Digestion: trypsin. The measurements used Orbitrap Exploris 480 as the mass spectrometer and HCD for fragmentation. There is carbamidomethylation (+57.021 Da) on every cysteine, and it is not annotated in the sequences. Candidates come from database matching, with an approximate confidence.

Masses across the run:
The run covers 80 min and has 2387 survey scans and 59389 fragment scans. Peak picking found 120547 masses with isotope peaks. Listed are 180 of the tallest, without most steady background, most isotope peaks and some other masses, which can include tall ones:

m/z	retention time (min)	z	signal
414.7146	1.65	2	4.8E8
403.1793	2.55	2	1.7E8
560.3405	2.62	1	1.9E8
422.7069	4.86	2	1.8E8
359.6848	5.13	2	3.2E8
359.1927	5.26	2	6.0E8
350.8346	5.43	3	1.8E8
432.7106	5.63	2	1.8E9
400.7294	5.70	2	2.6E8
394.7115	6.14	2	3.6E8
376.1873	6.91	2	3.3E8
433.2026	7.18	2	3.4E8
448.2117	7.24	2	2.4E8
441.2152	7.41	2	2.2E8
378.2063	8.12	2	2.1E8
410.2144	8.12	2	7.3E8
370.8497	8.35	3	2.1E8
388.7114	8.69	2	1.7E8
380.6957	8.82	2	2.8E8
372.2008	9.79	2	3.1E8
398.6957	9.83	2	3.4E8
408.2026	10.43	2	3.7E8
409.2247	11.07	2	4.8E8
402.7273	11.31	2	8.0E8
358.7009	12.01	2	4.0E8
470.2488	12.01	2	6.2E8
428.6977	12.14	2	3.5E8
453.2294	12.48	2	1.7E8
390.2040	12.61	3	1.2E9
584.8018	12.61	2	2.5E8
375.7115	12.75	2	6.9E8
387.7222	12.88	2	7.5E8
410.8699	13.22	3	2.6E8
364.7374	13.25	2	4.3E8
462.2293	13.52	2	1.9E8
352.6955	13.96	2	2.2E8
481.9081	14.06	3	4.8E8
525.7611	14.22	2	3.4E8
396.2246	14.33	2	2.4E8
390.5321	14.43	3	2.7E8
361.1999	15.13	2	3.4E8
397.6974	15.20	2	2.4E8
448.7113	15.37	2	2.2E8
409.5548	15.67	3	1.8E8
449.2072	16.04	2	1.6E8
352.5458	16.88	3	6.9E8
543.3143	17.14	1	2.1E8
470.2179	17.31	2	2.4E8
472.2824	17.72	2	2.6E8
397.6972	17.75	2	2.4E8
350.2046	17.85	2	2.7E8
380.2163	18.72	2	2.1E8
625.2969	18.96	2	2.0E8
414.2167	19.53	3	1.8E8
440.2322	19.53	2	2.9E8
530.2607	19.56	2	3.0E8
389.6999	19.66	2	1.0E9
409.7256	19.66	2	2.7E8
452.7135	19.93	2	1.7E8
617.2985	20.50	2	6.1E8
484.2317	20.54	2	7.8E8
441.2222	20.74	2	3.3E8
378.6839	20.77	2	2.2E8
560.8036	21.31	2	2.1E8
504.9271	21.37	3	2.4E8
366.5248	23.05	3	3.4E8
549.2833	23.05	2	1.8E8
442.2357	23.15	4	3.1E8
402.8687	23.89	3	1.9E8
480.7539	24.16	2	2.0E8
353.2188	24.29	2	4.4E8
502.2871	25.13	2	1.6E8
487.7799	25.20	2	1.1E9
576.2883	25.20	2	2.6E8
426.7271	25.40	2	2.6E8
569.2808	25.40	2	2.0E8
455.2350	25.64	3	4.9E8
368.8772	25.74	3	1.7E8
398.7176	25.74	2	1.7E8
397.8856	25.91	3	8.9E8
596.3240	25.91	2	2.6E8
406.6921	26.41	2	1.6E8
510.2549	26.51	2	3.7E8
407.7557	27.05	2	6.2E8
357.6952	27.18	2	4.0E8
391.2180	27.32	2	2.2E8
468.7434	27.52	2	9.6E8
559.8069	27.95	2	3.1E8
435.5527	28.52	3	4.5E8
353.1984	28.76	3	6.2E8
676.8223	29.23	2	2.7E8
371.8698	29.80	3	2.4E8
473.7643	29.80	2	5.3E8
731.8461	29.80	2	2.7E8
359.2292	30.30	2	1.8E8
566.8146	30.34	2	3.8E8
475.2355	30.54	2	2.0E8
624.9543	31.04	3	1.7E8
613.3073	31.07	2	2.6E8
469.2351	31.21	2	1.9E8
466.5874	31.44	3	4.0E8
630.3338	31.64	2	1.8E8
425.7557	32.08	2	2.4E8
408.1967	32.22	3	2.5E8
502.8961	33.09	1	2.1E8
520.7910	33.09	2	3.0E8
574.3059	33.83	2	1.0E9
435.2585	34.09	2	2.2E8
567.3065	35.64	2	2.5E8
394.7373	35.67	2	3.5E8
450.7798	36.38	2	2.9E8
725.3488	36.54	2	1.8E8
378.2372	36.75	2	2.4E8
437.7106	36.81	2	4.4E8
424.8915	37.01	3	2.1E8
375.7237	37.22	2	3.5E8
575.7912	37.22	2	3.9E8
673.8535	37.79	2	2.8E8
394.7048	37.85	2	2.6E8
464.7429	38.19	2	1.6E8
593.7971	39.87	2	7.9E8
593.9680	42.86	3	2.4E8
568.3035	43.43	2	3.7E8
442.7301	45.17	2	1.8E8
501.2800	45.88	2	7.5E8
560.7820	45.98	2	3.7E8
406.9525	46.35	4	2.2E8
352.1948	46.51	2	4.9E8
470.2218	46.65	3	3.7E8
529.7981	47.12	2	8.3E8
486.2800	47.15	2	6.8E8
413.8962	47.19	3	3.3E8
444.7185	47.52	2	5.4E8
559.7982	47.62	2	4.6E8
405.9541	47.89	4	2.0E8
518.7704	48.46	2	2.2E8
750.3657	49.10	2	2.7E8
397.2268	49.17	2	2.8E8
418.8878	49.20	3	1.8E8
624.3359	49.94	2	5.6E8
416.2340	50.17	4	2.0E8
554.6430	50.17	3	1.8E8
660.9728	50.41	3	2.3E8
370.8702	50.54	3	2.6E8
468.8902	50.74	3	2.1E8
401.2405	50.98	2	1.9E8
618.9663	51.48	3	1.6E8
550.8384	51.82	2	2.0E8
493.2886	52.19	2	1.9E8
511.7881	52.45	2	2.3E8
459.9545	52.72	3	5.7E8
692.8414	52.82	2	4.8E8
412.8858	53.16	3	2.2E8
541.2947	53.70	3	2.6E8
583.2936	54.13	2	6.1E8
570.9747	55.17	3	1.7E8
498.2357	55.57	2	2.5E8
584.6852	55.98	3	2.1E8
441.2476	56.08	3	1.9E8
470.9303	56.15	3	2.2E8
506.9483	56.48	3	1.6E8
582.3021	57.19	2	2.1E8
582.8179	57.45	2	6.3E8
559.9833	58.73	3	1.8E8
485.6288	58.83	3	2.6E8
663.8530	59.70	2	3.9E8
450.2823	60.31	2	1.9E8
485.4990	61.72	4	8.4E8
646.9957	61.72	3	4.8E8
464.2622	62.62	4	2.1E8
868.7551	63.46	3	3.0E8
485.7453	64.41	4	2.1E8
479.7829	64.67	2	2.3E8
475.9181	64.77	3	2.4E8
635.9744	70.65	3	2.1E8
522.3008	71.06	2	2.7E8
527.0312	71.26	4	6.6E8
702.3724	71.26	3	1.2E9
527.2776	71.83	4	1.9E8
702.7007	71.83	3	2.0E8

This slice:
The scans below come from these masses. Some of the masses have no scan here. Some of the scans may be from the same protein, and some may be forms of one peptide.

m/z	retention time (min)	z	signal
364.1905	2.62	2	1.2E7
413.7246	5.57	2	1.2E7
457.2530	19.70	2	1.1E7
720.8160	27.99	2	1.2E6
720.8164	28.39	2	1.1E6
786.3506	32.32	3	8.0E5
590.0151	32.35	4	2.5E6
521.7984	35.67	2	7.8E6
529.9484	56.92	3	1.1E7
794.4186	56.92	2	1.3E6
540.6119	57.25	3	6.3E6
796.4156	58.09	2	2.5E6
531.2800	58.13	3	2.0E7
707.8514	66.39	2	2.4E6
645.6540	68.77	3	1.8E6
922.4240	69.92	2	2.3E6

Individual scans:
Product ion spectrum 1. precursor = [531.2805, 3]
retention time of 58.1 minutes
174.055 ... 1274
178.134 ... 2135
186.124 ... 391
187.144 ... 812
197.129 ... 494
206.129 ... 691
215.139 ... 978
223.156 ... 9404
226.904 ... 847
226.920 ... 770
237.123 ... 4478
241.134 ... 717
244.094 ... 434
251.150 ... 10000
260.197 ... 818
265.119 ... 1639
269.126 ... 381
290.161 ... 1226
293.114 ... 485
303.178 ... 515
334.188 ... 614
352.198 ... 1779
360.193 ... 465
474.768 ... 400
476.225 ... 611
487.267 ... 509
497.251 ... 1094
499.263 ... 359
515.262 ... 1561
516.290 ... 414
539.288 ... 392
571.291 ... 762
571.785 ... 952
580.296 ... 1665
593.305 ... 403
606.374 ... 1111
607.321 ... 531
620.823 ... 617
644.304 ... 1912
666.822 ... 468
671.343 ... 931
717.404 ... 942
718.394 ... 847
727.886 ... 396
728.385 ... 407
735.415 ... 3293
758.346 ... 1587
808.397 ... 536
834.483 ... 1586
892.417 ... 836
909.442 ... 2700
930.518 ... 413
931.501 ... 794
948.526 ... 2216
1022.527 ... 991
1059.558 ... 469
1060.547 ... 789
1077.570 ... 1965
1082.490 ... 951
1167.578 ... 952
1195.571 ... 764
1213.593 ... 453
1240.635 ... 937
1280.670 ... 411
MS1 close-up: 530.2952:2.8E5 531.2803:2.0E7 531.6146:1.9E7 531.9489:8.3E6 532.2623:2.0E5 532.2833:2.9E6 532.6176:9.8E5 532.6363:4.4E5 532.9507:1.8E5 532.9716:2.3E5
Annotation: 260.197 is y2 | 606.374 is y4 | 735.415 is y5 | 834.483 is y6 | 948.526 is y7 | 474.768 is y7^2 | 1077.570 is y8 | 539.288 is y8^2 | 1240.635 is y9 | 620.823 is y9^2 | 671.343 is y10^2 | 727.886 is y11^2 | 251.150 is b2 | 352.198 is b3 | 515.262 is b4 | 644.304 is b5 | 758.346 is b6 | 571.785 is b9^2 | 666.822 is b10^2 | 717.404 is y5-18 | 718.394 is y5-17 | 930.518 is y7-18 | 931.501 is y7-17 | 1059.558 is y8-18 | 1060.547 is y8-17 | 334.188 is b3-18 | 497.251 is b4-18 | 223.156 is a2 | 487.267 is a4 | 187.144 is internal-LT-28 | 197.129 is internal-LT-18 | 215.139 is internal-LT | 237.123 is internal-TY-28 | 244.094 is internal-EN | 265.119 is internal-TY | 293.114 is internal-YE | 476.225 is internal-ERW(kyn) | 499.263 is internal-NVER | 728.385 is y11^2 13C
Rank 1: HLTYENVERW(kyn)LK
Confidence: 0.90

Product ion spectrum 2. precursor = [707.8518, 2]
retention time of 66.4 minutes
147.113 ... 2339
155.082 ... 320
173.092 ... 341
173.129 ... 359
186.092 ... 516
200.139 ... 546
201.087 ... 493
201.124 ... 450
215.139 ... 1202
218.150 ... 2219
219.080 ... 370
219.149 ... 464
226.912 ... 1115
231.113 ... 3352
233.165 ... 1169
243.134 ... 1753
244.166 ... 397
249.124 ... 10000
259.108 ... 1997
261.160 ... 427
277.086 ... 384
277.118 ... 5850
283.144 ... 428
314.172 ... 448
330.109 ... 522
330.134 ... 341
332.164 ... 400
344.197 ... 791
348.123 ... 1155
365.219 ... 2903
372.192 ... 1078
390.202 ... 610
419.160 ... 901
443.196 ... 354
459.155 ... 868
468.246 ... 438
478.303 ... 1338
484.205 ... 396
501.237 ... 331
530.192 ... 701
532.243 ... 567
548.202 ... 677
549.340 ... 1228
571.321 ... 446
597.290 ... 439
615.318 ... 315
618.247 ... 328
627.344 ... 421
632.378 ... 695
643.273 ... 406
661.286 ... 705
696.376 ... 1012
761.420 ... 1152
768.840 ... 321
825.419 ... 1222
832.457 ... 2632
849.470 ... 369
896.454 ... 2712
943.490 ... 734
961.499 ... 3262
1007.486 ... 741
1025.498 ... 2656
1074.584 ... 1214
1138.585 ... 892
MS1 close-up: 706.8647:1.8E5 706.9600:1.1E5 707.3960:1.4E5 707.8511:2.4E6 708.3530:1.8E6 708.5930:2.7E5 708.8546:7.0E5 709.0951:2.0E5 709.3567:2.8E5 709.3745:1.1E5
Annotation: 147.113 is y1 | 218.150 is y2 | 365.219 is y3 | 478.303 is y4 | 549.340 is y5 | 696.376 is y6 | 825.419 is y7 | 896.454 is y8 | 1025.498 is y9 | 1138.585 is y10 | 277.118 is b2 | 390.202 is b3 | 200.139 is y2-18 | 201.124 is y2-17 | 632.378 is y6-64 | 761.420 is y7-64 | 832.457 is y8-64 | 961.499 is y9-64 | 1007.486 is y9-18 | 1074.584 is y10-64 | 259.108 is b2-18 | 372.192 is b3-18 | 501.237 is b4-18 | 249.124 is a2 | 173.092 is internal-EA-28 | 201.087 is internal-EA | 215.139 is internal-IE-28 | 219.080 is internal-M(ox)A | 233.165 is internal-FI-28 | 243.134 is internal-IE | 261.160 is internal-FI | 277.086 is internal-EM(ox) | 314.172 is internal-IEA | 332.164 is internal-M(ox)AL | 348.123 is internal-AEM(ox) | 419.160 is internal-AEM(ox)A
Rank 1: EFIEAEM(ox)ALFAK
Confidence: 0.99

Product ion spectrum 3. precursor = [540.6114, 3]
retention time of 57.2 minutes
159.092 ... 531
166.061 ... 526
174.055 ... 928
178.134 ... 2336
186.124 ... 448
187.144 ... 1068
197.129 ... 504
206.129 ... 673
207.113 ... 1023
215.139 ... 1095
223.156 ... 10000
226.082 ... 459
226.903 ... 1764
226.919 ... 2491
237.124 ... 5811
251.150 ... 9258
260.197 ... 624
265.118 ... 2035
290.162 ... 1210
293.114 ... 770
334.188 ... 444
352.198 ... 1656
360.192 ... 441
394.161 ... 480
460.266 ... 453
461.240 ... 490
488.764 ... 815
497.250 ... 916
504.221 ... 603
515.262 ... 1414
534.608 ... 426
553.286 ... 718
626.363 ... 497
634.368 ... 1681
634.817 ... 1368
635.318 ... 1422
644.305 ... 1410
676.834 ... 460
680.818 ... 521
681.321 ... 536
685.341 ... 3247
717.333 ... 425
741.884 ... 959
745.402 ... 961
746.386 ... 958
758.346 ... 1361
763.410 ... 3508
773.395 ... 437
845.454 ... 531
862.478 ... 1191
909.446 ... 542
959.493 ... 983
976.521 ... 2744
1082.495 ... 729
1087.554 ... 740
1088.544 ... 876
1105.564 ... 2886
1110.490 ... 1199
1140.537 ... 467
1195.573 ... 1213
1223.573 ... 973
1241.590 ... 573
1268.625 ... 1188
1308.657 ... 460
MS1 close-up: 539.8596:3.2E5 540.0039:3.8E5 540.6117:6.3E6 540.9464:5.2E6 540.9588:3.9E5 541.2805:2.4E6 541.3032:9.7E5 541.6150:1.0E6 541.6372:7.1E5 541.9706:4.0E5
Relative to scan 1, this peptide measures about 27.99 Da heavier. Recurring here: scan 1's b2, b3, b4, b5, b6 and y2. Moved by the same mass, divided by the ion's charge: scan 1's b10^2 to 680.818, y4 to 634.368, y5 to 763.410, y6 to 862.478, y7 to 976.521.
Annotation: 260.197 is y2 | 634.368 is y4 | 763.410 is y5 | 862.478 is y6 | 976.521 is y7 | 488.764 is y7^2 | 1105.564 is y8 | 553.286 is y8^2 | 1268.625 is y9 | 634.817 is y9^2 | 685.341 is y10^2 | 741.884 is y11^2 | 251.150 is b2 | 352.198 is b3 | 515.262 is b4 | 644.305 is b5 | 758.346 is b6 | 680.818 is b10^2 | 461.240 is y3-17 | 745.402 is y5-18 | 746.386 is y5-17 | 845.454 is y6-17 | 959.493 is y7-17 | 1087.554 is y8-18 | 1088.544 is y8-17 | 676.834 is y10-17^2 | 334.188 is b3-18 | 497.250 is b4-18 | 223.156 is a2 | 534.608 is parent-18^3 | 187.144 is internal-LT-28 | 197.129 is internal-LT-18 | 215.139 is internal-LT | 237.124 is internal-TY-28 | 265.118 is internal-TY | 293.114 is internal-YE | 394.161 is internal-TYE | 504.221 is internal-ERW(diox) | 159.092 is imm(W) | 635.318 is y9^2 13C | 681.321 is b10^2 13C
Rank 1: HLTYENVERW(diox)LK
Confidence: 0.90

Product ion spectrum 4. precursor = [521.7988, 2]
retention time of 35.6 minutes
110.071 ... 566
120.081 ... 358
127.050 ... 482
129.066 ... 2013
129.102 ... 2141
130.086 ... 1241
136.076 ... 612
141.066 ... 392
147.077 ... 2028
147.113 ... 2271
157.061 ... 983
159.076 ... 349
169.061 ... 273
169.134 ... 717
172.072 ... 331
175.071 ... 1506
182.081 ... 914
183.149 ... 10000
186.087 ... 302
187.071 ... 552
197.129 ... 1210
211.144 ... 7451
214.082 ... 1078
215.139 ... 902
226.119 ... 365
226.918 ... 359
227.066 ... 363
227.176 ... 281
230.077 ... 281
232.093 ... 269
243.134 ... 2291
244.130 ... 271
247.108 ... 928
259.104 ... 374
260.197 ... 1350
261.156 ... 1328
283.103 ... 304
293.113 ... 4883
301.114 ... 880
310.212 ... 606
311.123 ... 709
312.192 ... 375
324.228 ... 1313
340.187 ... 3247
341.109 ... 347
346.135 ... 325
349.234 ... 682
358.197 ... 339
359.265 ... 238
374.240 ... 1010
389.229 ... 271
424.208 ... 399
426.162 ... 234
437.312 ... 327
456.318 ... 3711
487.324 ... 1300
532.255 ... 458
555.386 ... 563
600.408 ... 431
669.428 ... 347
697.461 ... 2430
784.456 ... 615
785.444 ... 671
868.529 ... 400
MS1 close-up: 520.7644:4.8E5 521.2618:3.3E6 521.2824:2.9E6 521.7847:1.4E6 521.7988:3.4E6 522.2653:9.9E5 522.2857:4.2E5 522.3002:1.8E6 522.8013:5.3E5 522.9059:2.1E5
Annotation: 147.113 is y1 | 261.156 is y2 | 374.240 is y3 | 487.324 is y4 | 600.408 is y5 | 697.461 is y6 | 349.234 is y6^2 | 868.529 is y8 | 175.071 is b2 | 232.093 is b3 | 346.135 is b4 | 129.102 is y1-18 | 130.086 is y1-17 | 244.130 is y2-17 | 157.061 is b2-18 | 214.082 is b3-18 | 426.162 is b5-17 | 147.077 is a2 | 259.104 is internal-SGN | 324.228 is internal-PIL | 437.312 is internal-PILL
Rank 1: SSGNPILLNK
Confidence: 0.99

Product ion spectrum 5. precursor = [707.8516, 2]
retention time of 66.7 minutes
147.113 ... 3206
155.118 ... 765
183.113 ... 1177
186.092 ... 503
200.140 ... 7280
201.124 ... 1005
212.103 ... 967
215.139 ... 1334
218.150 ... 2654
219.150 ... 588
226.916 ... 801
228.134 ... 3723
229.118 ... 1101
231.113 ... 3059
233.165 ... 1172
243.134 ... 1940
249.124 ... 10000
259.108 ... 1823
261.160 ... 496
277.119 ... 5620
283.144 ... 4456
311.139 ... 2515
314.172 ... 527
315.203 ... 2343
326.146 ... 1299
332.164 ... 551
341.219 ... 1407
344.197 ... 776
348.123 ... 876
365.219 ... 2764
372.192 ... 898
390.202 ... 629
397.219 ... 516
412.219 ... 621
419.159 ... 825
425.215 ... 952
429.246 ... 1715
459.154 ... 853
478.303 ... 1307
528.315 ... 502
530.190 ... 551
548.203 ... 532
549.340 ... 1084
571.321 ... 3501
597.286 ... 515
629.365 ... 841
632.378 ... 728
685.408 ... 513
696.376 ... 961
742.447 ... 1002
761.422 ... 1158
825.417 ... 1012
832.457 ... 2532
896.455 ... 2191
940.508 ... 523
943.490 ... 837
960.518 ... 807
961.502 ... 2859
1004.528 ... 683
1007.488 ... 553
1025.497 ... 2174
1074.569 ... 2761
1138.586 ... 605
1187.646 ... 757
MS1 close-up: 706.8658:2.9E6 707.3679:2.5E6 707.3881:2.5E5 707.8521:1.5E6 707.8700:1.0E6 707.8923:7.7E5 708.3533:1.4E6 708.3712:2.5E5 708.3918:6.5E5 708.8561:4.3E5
Same precursor as scan 2 and at about the same time. The peaks in common include scan 2's y3, y4, y5, y6, y7, y8, y9 and y10.
Annotation: 147.113 is y1 | 218.150 is y2 | 365.219 is y3 | 478.303 is y4 | 549.340 is y5 | 696.376 is y6 | 825.417 is y7 | 896.455 is y8 | 1025.497 is y9 | 1138.586 is y10 | 277.119 is b2 | 390.202 is b3 | 200.140 is y2-18 | 201.124 is y2-17 | 632.378 is y6-64 | 761.422 is y7-64 | 832.457 is y8-64 | 961.502 is y9-64 | 1007.488 is y9-18 | 259.108 is b2-18 | 372.192 is b3-18 | 249.124 is a2 | 314.172 is internal-IEA | 332.164 is internal-M(ox)AL | 348.123 is internal-AEM(ox) | 419.159 is internal-AEM(ox)A
Rank 1: EFIEAEM(ox)ALFAK
Confidence: 0.99

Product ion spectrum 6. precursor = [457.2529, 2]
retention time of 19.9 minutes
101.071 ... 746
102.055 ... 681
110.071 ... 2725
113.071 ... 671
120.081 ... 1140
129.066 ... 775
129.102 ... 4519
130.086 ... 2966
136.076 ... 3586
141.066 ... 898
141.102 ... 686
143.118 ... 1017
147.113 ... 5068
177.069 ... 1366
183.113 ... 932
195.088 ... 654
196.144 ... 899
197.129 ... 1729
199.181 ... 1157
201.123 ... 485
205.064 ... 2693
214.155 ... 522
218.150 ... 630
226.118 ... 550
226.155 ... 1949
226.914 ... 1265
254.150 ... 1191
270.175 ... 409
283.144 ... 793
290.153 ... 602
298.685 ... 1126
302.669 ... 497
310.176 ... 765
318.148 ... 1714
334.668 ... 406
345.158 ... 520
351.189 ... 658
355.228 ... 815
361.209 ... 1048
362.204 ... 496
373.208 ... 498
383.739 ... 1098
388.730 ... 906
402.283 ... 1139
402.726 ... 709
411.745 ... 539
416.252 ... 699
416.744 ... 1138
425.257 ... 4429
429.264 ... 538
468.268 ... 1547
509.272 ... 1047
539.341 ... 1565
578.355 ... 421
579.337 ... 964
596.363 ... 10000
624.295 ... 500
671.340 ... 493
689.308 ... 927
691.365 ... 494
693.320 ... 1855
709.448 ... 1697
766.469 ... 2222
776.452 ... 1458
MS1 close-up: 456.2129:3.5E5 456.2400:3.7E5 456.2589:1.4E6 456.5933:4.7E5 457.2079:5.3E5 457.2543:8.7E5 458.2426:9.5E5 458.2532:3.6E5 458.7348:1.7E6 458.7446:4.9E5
Annotation: 147.113 is y1 | 402.283 is y3 | 539.341 is y4 | 270.175 is y4^2 | 596.363 is y5 | 298.685 is y5^2 | 709.448 is y6 | 355.228 is y6^2 | 766.469 is y7 | 383.739 is y7^2 | 205.064 is b2 | 318.148 is b3 | 334.668 is b6^2 | 129.102 is y1-18 | 130.086 is y1-17 | 579.337 is y5-17 | 141.066 is b2-64 | 254.150 is b3-64 | 177.069 is a2 | 290.153 is a3 | 425.257 is parent-64^2 | 195.088 is internal-GH | 351.189 is internal-GHR | 110.071 is imm(H)
Rank 1: M(ox)GIGHRVK
Confidence: 0.90

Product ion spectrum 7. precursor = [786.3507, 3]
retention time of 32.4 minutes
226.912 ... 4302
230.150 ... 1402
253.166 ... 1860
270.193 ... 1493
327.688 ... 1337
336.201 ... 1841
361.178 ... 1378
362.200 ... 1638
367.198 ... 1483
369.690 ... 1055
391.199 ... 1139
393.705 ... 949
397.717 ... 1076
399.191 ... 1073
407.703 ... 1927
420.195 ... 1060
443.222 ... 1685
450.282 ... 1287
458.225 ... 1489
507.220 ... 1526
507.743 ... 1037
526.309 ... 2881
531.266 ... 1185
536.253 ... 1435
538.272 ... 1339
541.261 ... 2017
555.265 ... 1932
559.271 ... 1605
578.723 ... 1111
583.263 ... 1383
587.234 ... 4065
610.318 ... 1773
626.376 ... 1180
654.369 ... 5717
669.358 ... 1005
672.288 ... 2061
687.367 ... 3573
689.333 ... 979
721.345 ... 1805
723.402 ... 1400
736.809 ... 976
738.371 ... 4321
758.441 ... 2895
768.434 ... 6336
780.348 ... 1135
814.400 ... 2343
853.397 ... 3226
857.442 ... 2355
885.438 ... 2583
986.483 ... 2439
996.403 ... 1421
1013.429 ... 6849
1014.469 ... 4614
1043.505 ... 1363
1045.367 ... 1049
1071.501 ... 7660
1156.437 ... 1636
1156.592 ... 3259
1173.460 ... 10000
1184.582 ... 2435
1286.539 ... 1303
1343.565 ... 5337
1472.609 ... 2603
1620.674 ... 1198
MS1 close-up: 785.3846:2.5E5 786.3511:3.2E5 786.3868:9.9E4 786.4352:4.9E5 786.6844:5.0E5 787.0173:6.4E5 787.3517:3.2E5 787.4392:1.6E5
Annotation: 450.282 is y3 | 610.318 is y4 | 738.371 is y5 | 369.690 is y5^2 | 853.397 is y6 | 1013.429 is y7 | 507.220 is y7^2 | 1173.460 is y8 | 587.234 is y8^2 | 1286.539 is y9 | 1343.565 is y10 | 672.288 is y10^2 | 1472.609 is y11 | 736.809 is y11^2 | 270.193 is b2 | 526.309 is b5 | 654.369 is b6 | 327.688 is b6^2 | 814.400 is b7 | 407.703 is b7^2 | 885.438 is b8 | 443.222 is b8^2 | 507.743 is b9^2 | 1071.501 is b10 | 536.253 is b10^2 | 1184.582 is b11 | 721.345 is y5-17 | 361.178 is y5-17^2 | 996.403 is y7-17 | 1156.437 is y8-17 | 578.723 is y8-17^2 | 253.166 is b2-17 | 399.191 is b7-17^2 | 626.376 is a6 | 857.442 is a8 | 1043.505 is a10 | 1156.592 is a11 | 780.348 is parent-18^3
Rank 1: LRQGAQCAEGLCCDQCRFK
Confidence: 0.99

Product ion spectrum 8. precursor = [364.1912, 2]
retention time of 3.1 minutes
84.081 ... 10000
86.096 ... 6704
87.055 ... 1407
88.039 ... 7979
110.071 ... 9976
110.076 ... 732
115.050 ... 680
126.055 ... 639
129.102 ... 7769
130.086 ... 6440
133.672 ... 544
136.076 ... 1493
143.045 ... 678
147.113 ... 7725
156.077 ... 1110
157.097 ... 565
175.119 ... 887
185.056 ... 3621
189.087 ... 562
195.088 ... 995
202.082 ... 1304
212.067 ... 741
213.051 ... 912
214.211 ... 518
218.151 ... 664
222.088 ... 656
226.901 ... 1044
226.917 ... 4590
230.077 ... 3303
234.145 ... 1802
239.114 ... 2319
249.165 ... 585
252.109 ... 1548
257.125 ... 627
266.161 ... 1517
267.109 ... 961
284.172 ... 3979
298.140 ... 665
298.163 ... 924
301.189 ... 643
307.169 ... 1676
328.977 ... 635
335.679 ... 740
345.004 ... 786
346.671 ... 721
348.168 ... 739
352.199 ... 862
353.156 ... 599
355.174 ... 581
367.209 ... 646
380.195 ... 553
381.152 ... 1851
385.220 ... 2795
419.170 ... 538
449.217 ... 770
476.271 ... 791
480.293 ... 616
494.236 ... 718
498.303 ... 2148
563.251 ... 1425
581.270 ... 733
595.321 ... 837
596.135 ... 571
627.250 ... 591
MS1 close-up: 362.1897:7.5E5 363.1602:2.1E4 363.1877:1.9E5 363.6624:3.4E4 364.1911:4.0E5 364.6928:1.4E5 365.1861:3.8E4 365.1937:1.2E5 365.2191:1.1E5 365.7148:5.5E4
Annotation: 147.113 is y1 | 234.145 is y2 | 476.271 is y4 | 195.088 is b2 | 252.109 is b3 | 381.152 is b4 | 494.236 is b5 | 581.270 is b6 | 129.102 is y1-18 | 130.086 is y1-17 | 353.156 is a4 | 84.081 is imm(K-17) | 86.096 is imm(L/I) | 110.071 is imm(H)
Rank 1: HGGEISK
Confidence: 0.60
Next best: other (0.40)

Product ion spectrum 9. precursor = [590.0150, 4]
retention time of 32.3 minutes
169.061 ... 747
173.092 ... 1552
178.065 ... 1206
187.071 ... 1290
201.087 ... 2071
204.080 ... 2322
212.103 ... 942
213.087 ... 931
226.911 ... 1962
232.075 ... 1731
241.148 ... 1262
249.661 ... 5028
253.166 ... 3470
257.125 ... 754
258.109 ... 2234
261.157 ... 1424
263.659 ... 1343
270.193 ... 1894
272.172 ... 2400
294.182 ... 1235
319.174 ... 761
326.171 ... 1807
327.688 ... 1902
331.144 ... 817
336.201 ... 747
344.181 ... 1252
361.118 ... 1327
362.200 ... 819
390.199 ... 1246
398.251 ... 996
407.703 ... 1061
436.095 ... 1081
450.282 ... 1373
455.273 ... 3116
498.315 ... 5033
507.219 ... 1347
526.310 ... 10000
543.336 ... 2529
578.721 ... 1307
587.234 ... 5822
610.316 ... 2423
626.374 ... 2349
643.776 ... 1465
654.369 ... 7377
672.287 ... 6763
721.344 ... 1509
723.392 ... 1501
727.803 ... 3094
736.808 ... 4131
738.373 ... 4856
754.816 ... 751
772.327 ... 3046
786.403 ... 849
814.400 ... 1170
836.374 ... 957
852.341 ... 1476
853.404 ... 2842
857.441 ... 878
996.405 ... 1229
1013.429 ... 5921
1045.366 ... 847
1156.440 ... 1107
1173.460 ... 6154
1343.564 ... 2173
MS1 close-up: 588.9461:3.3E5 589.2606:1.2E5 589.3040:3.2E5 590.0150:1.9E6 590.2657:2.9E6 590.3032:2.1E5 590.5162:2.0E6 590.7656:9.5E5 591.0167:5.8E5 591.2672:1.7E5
Same neutral mass as scan 7, at another charge and at about the same time. Recurring here: scan 7's y6, y7, y7^2, y8, y8^2, y10, y10^2 and y11^2.
Annotation: 294.182 is y2 | 450.282 is y3 | 610.316 is y4 | 738.373 is y5 | 853.404 is y6 | 1013.429 is y7 | 507.219 is y7^2 | 1173.460 is y8 | 587.234 is y8^2 | 643.776 is y9^2 | 1343.564 is y10 | 672.287 is y10^2 | 736.808 is y11^2 | 772.327 is y12^2 | 852.341 is y13^2 | 270.193 is b2 | 398.251 is b3 | 455.273 is b4 | 526.310 is b5 | 263.659 is b5^2 | 654.369 is b6 | 327.688 is b6^2 | 814.400 is b7 | 407.703 is b7^2 | 721.344 is y5-17 | 836.374 is y6-17 | 996.405 is y7-17 | 1156.440 is y8-17 | 578.721 is y8-17^2 | 727.803 is y11-18^2 | 253.166 is b2-17 | 319.174 is b6-17^2 | 498.315 is a5 | 626.374 is a6 | 786.403 is a7 | 169.061 is internal-EG-18 | 173.092 is internal-AE-28 | 187.071 is internal-EG | 201.087 is internal-AE | 204.080 is internal-CA-28 | 232.075 is internal-CA | 257.125 is internal-QGA | 258.109 is internal-AEG | 331.144 is internal-GLC | 361.118 is internal-CAE | 436.095 is internal-CCD
Rank 1: LRQGAQCAEGLCCDQCRFK
Confidence: 0.99

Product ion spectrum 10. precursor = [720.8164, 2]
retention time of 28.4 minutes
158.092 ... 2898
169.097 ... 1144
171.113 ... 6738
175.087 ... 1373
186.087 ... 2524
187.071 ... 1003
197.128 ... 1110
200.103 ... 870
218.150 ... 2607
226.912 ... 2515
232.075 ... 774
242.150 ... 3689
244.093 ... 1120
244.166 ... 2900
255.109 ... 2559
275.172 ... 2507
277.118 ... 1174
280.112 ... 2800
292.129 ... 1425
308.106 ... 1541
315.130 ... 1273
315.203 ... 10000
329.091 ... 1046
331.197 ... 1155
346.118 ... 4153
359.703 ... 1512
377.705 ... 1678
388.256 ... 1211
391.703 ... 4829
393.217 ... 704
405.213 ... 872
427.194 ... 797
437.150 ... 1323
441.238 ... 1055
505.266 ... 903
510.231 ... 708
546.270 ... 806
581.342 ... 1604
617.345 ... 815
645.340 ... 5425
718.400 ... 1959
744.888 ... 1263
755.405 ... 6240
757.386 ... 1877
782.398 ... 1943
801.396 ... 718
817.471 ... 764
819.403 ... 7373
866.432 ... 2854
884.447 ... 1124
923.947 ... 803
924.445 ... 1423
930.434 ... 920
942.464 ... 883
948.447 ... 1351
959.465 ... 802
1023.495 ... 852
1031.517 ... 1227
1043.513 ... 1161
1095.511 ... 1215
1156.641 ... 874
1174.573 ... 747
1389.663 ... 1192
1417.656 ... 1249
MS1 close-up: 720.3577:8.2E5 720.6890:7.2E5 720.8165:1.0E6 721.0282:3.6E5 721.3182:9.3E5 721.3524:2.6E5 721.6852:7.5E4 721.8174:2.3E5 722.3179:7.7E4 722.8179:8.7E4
Annotation: 393.217 is y3 | 819.403 is y7 | 948.447 is y8 | 1095.511 is y9 | 186.087 is b2 | 346.118 is b3 | 755.405 is y7-64 | 801.396 is y7-18 | 884.447 is y8-64 | 930.434 is y8-18 | 1031.517 is y9-64 | 329.091 is b3-17 | 158.092 is a2
Rank 1: NACFEPSNQM(ox)VK
Confidence: 0.90

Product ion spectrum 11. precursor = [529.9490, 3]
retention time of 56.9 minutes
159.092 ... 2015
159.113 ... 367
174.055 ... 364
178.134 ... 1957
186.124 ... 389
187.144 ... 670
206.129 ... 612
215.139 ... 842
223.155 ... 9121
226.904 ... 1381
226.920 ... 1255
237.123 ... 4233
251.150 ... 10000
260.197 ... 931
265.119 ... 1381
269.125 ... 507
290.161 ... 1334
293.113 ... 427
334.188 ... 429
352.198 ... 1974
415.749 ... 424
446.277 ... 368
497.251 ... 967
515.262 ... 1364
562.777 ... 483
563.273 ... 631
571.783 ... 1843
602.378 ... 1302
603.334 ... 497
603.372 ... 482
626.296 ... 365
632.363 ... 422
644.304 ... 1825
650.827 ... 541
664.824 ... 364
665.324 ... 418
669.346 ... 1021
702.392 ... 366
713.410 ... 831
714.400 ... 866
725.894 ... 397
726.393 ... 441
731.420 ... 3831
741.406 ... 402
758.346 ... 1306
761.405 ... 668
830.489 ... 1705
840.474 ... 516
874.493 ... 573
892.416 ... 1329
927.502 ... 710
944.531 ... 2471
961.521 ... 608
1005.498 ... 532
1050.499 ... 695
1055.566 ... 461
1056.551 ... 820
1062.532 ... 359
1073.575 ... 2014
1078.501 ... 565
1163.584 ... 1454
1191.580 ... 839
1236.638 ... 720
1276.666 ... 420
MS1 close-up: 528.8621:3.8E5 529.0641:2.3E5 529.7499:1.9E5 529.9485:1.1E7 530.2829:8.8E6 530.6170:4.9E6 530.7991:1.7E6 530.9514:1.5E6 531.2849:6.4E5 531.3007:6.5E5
Compared with scan 1, the neutral mass is about 3.99 Da lighter. The peaks in common include scan 1's b2, b3, b4, b5, b6, b9^2 and y2. Shifted by that mass, divided by the ion's charge: that scan's b10^2 to 664.824, y4 to 602.378, y5 to 731.420, y6 to 830.489, y7 to 944.531.
Annotation: 260.197 is y2 | 446.277 is y3 | 602.378 is y4 | 731.420 is y5 | 830.489 is y6 | 415.749 is y6^2 | 944.531 is y7 | 1073.575 is y8 | 1236.638 is y9 | 669.346 is y10^2 | 725.894 is y11^2 | 251.150 is b2 | 352.198 is b3 | 515.262 is b4 | 644.304 is b5 | 758.346 is b6 | 571.783 is b9^2 | 664.824 is b10^2 | 713.410 is y5-18 | 714.400 is y5-17 | 927.502 is y7-17 | 1055.566 is y8-18 | 1056.551 is y8-17 | 334.188 is b3-18 | 497.251 is b4-18 | 626.296 is b5-18 | 562.777 is b9-18^2 | 563.273 is b9-17^2 | 223.155 is a2 | 187.144 is internal-LT-28 | 215.139 is internal-LT | 237.123 is internal-TY-28 | 265.119 is internal-TY | 293.113 is internal-YE | 159.092 is imm(W) | 665.324 is b10^2 13C | 726.393 is y11^2 13C
Rank 1: HLTYENVERWLK
Confidence: 0.99

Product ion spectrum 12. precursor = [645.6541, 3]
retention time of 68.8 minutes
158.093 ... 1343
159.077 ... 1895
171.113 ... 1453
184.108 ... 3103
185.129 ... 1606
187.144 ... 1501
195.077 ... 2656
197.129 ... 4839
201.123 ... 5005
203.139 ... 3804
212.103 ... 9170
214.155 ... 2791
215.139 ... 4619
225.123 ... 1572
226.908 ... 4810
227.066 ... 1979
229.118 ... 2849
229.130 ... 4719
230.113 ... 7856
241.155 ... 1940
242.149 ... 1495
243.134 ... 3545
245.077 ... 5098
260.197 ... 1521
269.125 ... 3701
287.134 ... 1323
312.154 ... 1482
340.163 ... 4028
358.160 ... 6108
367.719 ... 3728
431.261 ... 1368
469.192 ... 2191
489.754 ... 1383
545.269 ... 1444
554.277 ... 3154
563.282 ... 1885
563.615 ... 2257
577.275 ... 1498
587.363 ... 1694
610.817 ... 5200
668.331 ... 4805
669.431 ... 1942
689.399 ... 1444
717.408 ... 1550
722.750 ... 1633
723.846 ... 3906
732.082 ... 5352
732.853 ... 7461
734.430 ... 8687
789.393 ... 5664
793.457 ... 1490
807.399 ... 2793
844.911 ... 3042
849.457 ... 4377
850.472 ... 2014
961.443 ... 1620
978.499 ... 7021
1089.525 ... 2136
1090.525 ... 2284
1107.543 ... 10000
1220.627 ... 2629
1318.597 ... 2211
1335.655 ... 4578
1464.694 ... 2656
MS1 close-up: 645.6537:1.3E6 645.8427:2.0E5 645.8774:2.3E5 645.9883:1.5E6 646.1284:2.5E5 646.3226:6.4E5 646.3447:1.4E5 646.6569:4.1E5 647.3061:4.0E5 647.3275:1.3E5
Annotation: 260.197 is y2 | 431.261 is y4 | 587.363 is y5 | 734.430 is y6 | 367.719 is y6^2 | 849.457 is y7 | 978.499 is y8 | 489.754 is y8^2 | 1107.543 is y9 | 554.277 is y9^2 | 1220.627 is y10 | 610.817 is y10^2 | 1335.655 is y11 | 668.331 is y11^2 | 1464.694 is y12 | 732.853 is y12^2 | 789.393 is y13^2 | 230.113 is b3 | 717.408 is y6-17 | 1089.525 is y9-18 | 1090.525 is y9-17 | 545.269 is y9-18^2 | 723.846 is y12-18^2 | 844.911 is y14-17^2 | 212.103 is b3-18 | 340.163 is b4-18 | 159.077 is internal-GT | 171.113 is internal-GL | 201.123 is internal-N(deam)I-28 | 214.155 is internal-QI-28 | 215.139 is internal-IE-28 | 225.123 is internal-IE-18 | 227.066 is internal-EN(deam)-18 | 229.118 is internal-N(deam)I | 242.149 is internal-QI | 243.134 is internal-IE | 245.077 is internal-EN(deam) | 269.125 is internal-GTQ-18 | 287.134 is internal-GTQ | 358.160 is internal-IEN(deam)
Rank 1: AGTQIEN(deam)IEEDFRNGLK
Confidence: 0.99

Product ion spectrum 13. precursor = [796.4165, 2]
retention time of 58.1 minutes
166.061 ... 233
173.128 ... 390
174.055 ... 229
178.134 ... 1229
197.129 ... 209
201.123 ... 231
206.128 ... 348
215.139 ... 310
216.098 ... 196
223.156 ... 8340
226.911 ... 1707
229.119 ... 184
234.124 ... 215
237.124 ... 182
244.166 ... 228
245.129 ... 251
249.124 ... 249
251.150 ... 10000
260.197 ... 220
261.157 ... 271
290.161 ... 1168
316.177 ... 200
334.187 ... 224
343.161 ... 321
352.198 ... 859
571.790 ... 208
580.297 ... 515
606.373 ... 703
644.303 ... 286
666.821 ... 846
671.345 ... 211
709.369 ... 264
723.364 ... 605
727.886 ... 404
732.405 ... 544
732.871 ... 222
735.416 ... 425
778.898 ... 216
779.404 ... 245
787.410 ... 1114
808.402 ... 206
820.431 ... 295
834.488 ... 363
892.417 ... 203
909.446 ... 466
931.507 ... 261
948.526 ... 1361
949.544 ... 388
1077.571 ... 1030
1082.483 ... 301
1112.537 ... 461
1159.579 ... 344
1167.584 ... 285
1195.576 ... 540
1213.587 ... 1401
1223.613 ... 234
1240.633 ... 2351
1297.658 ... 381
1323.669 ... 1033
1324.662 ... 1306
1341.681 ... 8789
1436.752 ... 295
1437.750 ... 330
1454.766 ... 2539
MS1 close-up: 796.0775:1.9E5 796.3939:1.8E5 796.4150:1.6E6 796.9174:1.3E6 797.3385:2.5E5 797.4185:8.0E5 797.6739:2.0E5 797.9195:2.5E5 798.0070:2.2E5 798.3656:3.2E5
Same neutral mass as scan 1, in a different charge state and at about the same time. The peaks in common include that scan's y4, y5, y6, y7, y8, y9, y10^2 and y11^2.
Annotation: 260.197 is y2 | 606.373 is y4 | 735.416 is y5 | 834.488 is y6 | 948.526 is y7 | 1077.571 is y8 | 1240.633 is y9 | 1341.681 is y10 | 671.345 is y10^2 | 1454.766 is y11 | 727.886 is y11^2 | 251.150 is b2 | 352.198 is b3 | 644.303 is b5 | 571.790 is b9^2 | 666.821 is b10^2 | 723.364 is b11^2 | 931.507 is y7-17 | 1223.613 is y9-17 | 1323.669 is y10-18 | 1324.662 is y10-17 | 1436.752 is y11-18 | 1437.750 is y11-17 | 334.187 is b3-18 | 223.156 is a2 | 787.410 is parent-18^2 | 197.129 is internal-LT-18 | 201.123 is internal-VE-28 | 215.139 is internal-LT | 229.119 is internal-VE | 343.161 is internal-ENV
Rank 1: HLTYENVERW(kyn)LK
Confidence: 0.90

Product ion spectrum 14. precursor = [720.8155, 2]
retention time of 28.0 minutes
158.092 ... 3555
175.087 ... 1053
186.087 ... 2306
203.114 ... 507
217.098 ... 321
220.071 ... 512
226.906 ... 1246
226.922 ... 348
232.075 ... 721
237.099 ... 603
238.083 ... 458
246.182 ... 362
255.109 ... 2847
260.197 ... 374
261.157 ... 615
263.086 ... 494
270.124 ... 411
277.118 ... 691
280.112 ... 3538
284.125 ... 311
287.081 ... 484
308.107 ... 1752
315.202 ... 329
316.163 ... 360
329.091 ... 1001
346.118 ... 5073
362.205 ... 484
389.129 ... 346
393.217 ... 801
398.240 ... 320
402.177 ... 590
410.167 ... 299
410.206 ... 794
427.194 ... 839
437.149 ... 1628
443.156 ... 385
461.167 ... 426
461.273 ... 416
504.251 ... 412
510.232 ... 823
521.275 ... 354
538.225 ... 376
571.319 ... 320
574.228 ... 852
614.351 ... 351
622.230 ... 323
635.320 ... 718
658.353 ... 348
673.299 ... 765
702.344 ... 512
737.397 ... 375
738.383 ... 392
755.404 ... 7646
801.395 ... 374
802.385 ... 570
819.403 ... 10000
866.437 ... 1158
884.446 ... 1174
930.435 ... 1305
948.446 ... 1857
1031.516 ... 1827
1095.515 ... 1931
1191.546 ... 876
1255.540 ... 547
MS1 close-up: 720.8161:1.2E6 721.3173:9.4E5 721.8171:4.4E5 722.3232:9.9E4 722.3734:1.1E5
The same precursor as scan 10 and at about the same time. Shared peaks include scan 10's b2, b3, y3, y7, y8 and y9.
Annotation: 246.182 is y2 | 393.217 is y3 | 521.275 is y4 | 635.320 is y5 | 819.403 is y7 | 410.206 is y7^2 | 948.446 is y8 | 1095.515 is y9 | 1255.540 is y10 | 186.087 is b2 | 346.118 is b3 | 622.230 is b5 | 504.251 is y4-17 | 571.319 is y5-64 | 658.353 is y6-64 | 755.404 is y7-64 | 801.395 is y7-18 | 802.385 is y7-17 | 884.446 is y8-64 | 930.435 is y8-18 | 1031.516 is y9-64 | 1191.546 is y10-64 | 329.091 is b3-17 | 158.092 is a2 | 232.075 is internal-AC | 277.118 is internal-FE | 280.112 is internal-CF-28 | 308.107 is internal-CF | 427.194 is internal-PSNQ | 437.149 is internal-CFE | 574.228 is internal-PSNQM(ox) | 673.299 is internal-PSNQM(ox)V
Rank 1: NACFEPSNQM(ox)VK
Confidence: 0.99

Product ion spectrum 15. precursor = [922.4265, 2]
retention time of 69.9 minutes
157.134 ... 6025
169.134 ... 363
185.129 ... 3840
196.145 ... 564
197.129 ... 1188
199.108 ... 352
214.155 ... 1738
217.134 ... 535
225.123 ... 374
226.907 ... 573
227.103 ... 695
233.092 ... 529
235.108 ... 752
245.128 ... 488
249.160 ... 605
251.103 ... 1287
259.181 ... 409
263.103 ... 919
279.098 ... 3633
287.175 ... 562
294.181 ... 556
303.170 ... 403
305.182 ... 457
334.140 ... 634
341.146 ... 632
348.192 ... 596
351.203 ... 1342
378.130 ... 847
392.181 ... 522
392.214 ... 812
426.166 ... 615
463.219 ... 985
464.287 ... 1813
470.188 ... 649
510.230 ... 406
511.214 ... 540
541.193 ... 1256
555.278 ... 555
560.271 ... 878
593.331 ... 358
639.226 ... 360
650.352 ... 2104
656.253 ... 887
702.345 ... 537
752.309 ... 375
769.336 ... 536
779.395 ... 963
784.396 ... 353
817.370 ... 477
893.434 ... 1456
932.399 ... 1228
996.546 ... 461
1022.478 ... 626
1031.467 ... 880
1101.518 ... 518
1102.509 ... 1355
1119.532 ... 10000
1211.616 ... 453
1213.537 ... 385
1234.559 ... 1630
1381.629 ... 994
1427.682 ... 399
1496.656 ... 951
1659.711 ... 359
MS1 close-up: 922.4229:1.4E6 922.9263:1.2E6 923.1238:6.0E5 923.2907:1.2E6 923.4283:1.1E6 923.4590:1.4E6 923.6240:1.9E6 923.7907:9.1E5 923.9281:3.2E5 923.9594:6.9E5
Annotation: 294.181 is y2 | 351.203 is y3 | 464.287 is y4 | 593.331 is y5 | 650.352 is y6 | 779.395 is y7 | 893.434 is y8 | 1022.478 is y9 | 1119.532 is y10 | 560.271 is y10^2 | 1234.559 is y11 | 1381.629 is y12 | 1496.656 is y13 | 1659.711 is y14 | 185.129 is b2 | 348.192 is b3 | 463.219 is b4 | 1101.518 is y10-18 | 1102.509 is y10-17 | 157.134 is a2 | 199.108 is internal-PE-28 | 227.103 is internal-PE | 235.108 is internal-DF-28 | 251.103 is internal-YD-28 | 263.103 is internal-DF | 279.098 is internal-YD | 341.146 is internal-PEN | 378.130 is internal-DFD | 392.181 is internal-LYD | 426.166 is internal-YDF | 470.188 is internal-PENE | 541.193 is internal-YDFD | 656.253 is internal-PENEGE
Rank 1: ALYDFDPENEGELGFK
Confidence: 0.99

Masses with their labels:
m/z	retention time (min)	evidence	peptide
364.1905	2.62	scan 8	HGGEISK (uncertain)
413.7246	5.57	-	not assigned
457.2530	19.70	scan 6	M(ox)GIGHRVK
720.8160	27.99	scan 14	NACFEPSNQM(ox)VK
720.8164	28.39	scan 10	NACFEPSNQM(ox)VK
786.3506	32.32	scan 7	LRQGAQCAEGLCCDQCRFK
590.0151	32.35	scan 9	LRQGAQCAEGLCCDQCRFK
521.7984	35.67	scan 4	SSGNPILLNK
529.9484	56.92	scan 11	HLTYENVERWLK
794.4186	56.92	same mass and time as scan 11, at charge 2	HLTYENVERWLK
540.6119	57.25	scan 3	HLTYENVERW(diox)LK
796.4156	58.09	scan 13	HLTYENVERW(kyn)LK
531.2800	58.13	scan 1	HLTYENVERW(kyn)LK
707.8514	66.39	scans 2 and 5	EFIEAEM(ox)ALFAK
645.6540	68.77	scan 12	AGTQIEN(deam)IEEDFRNGLK
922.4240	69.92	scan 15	ALYDFDPENEGELGFK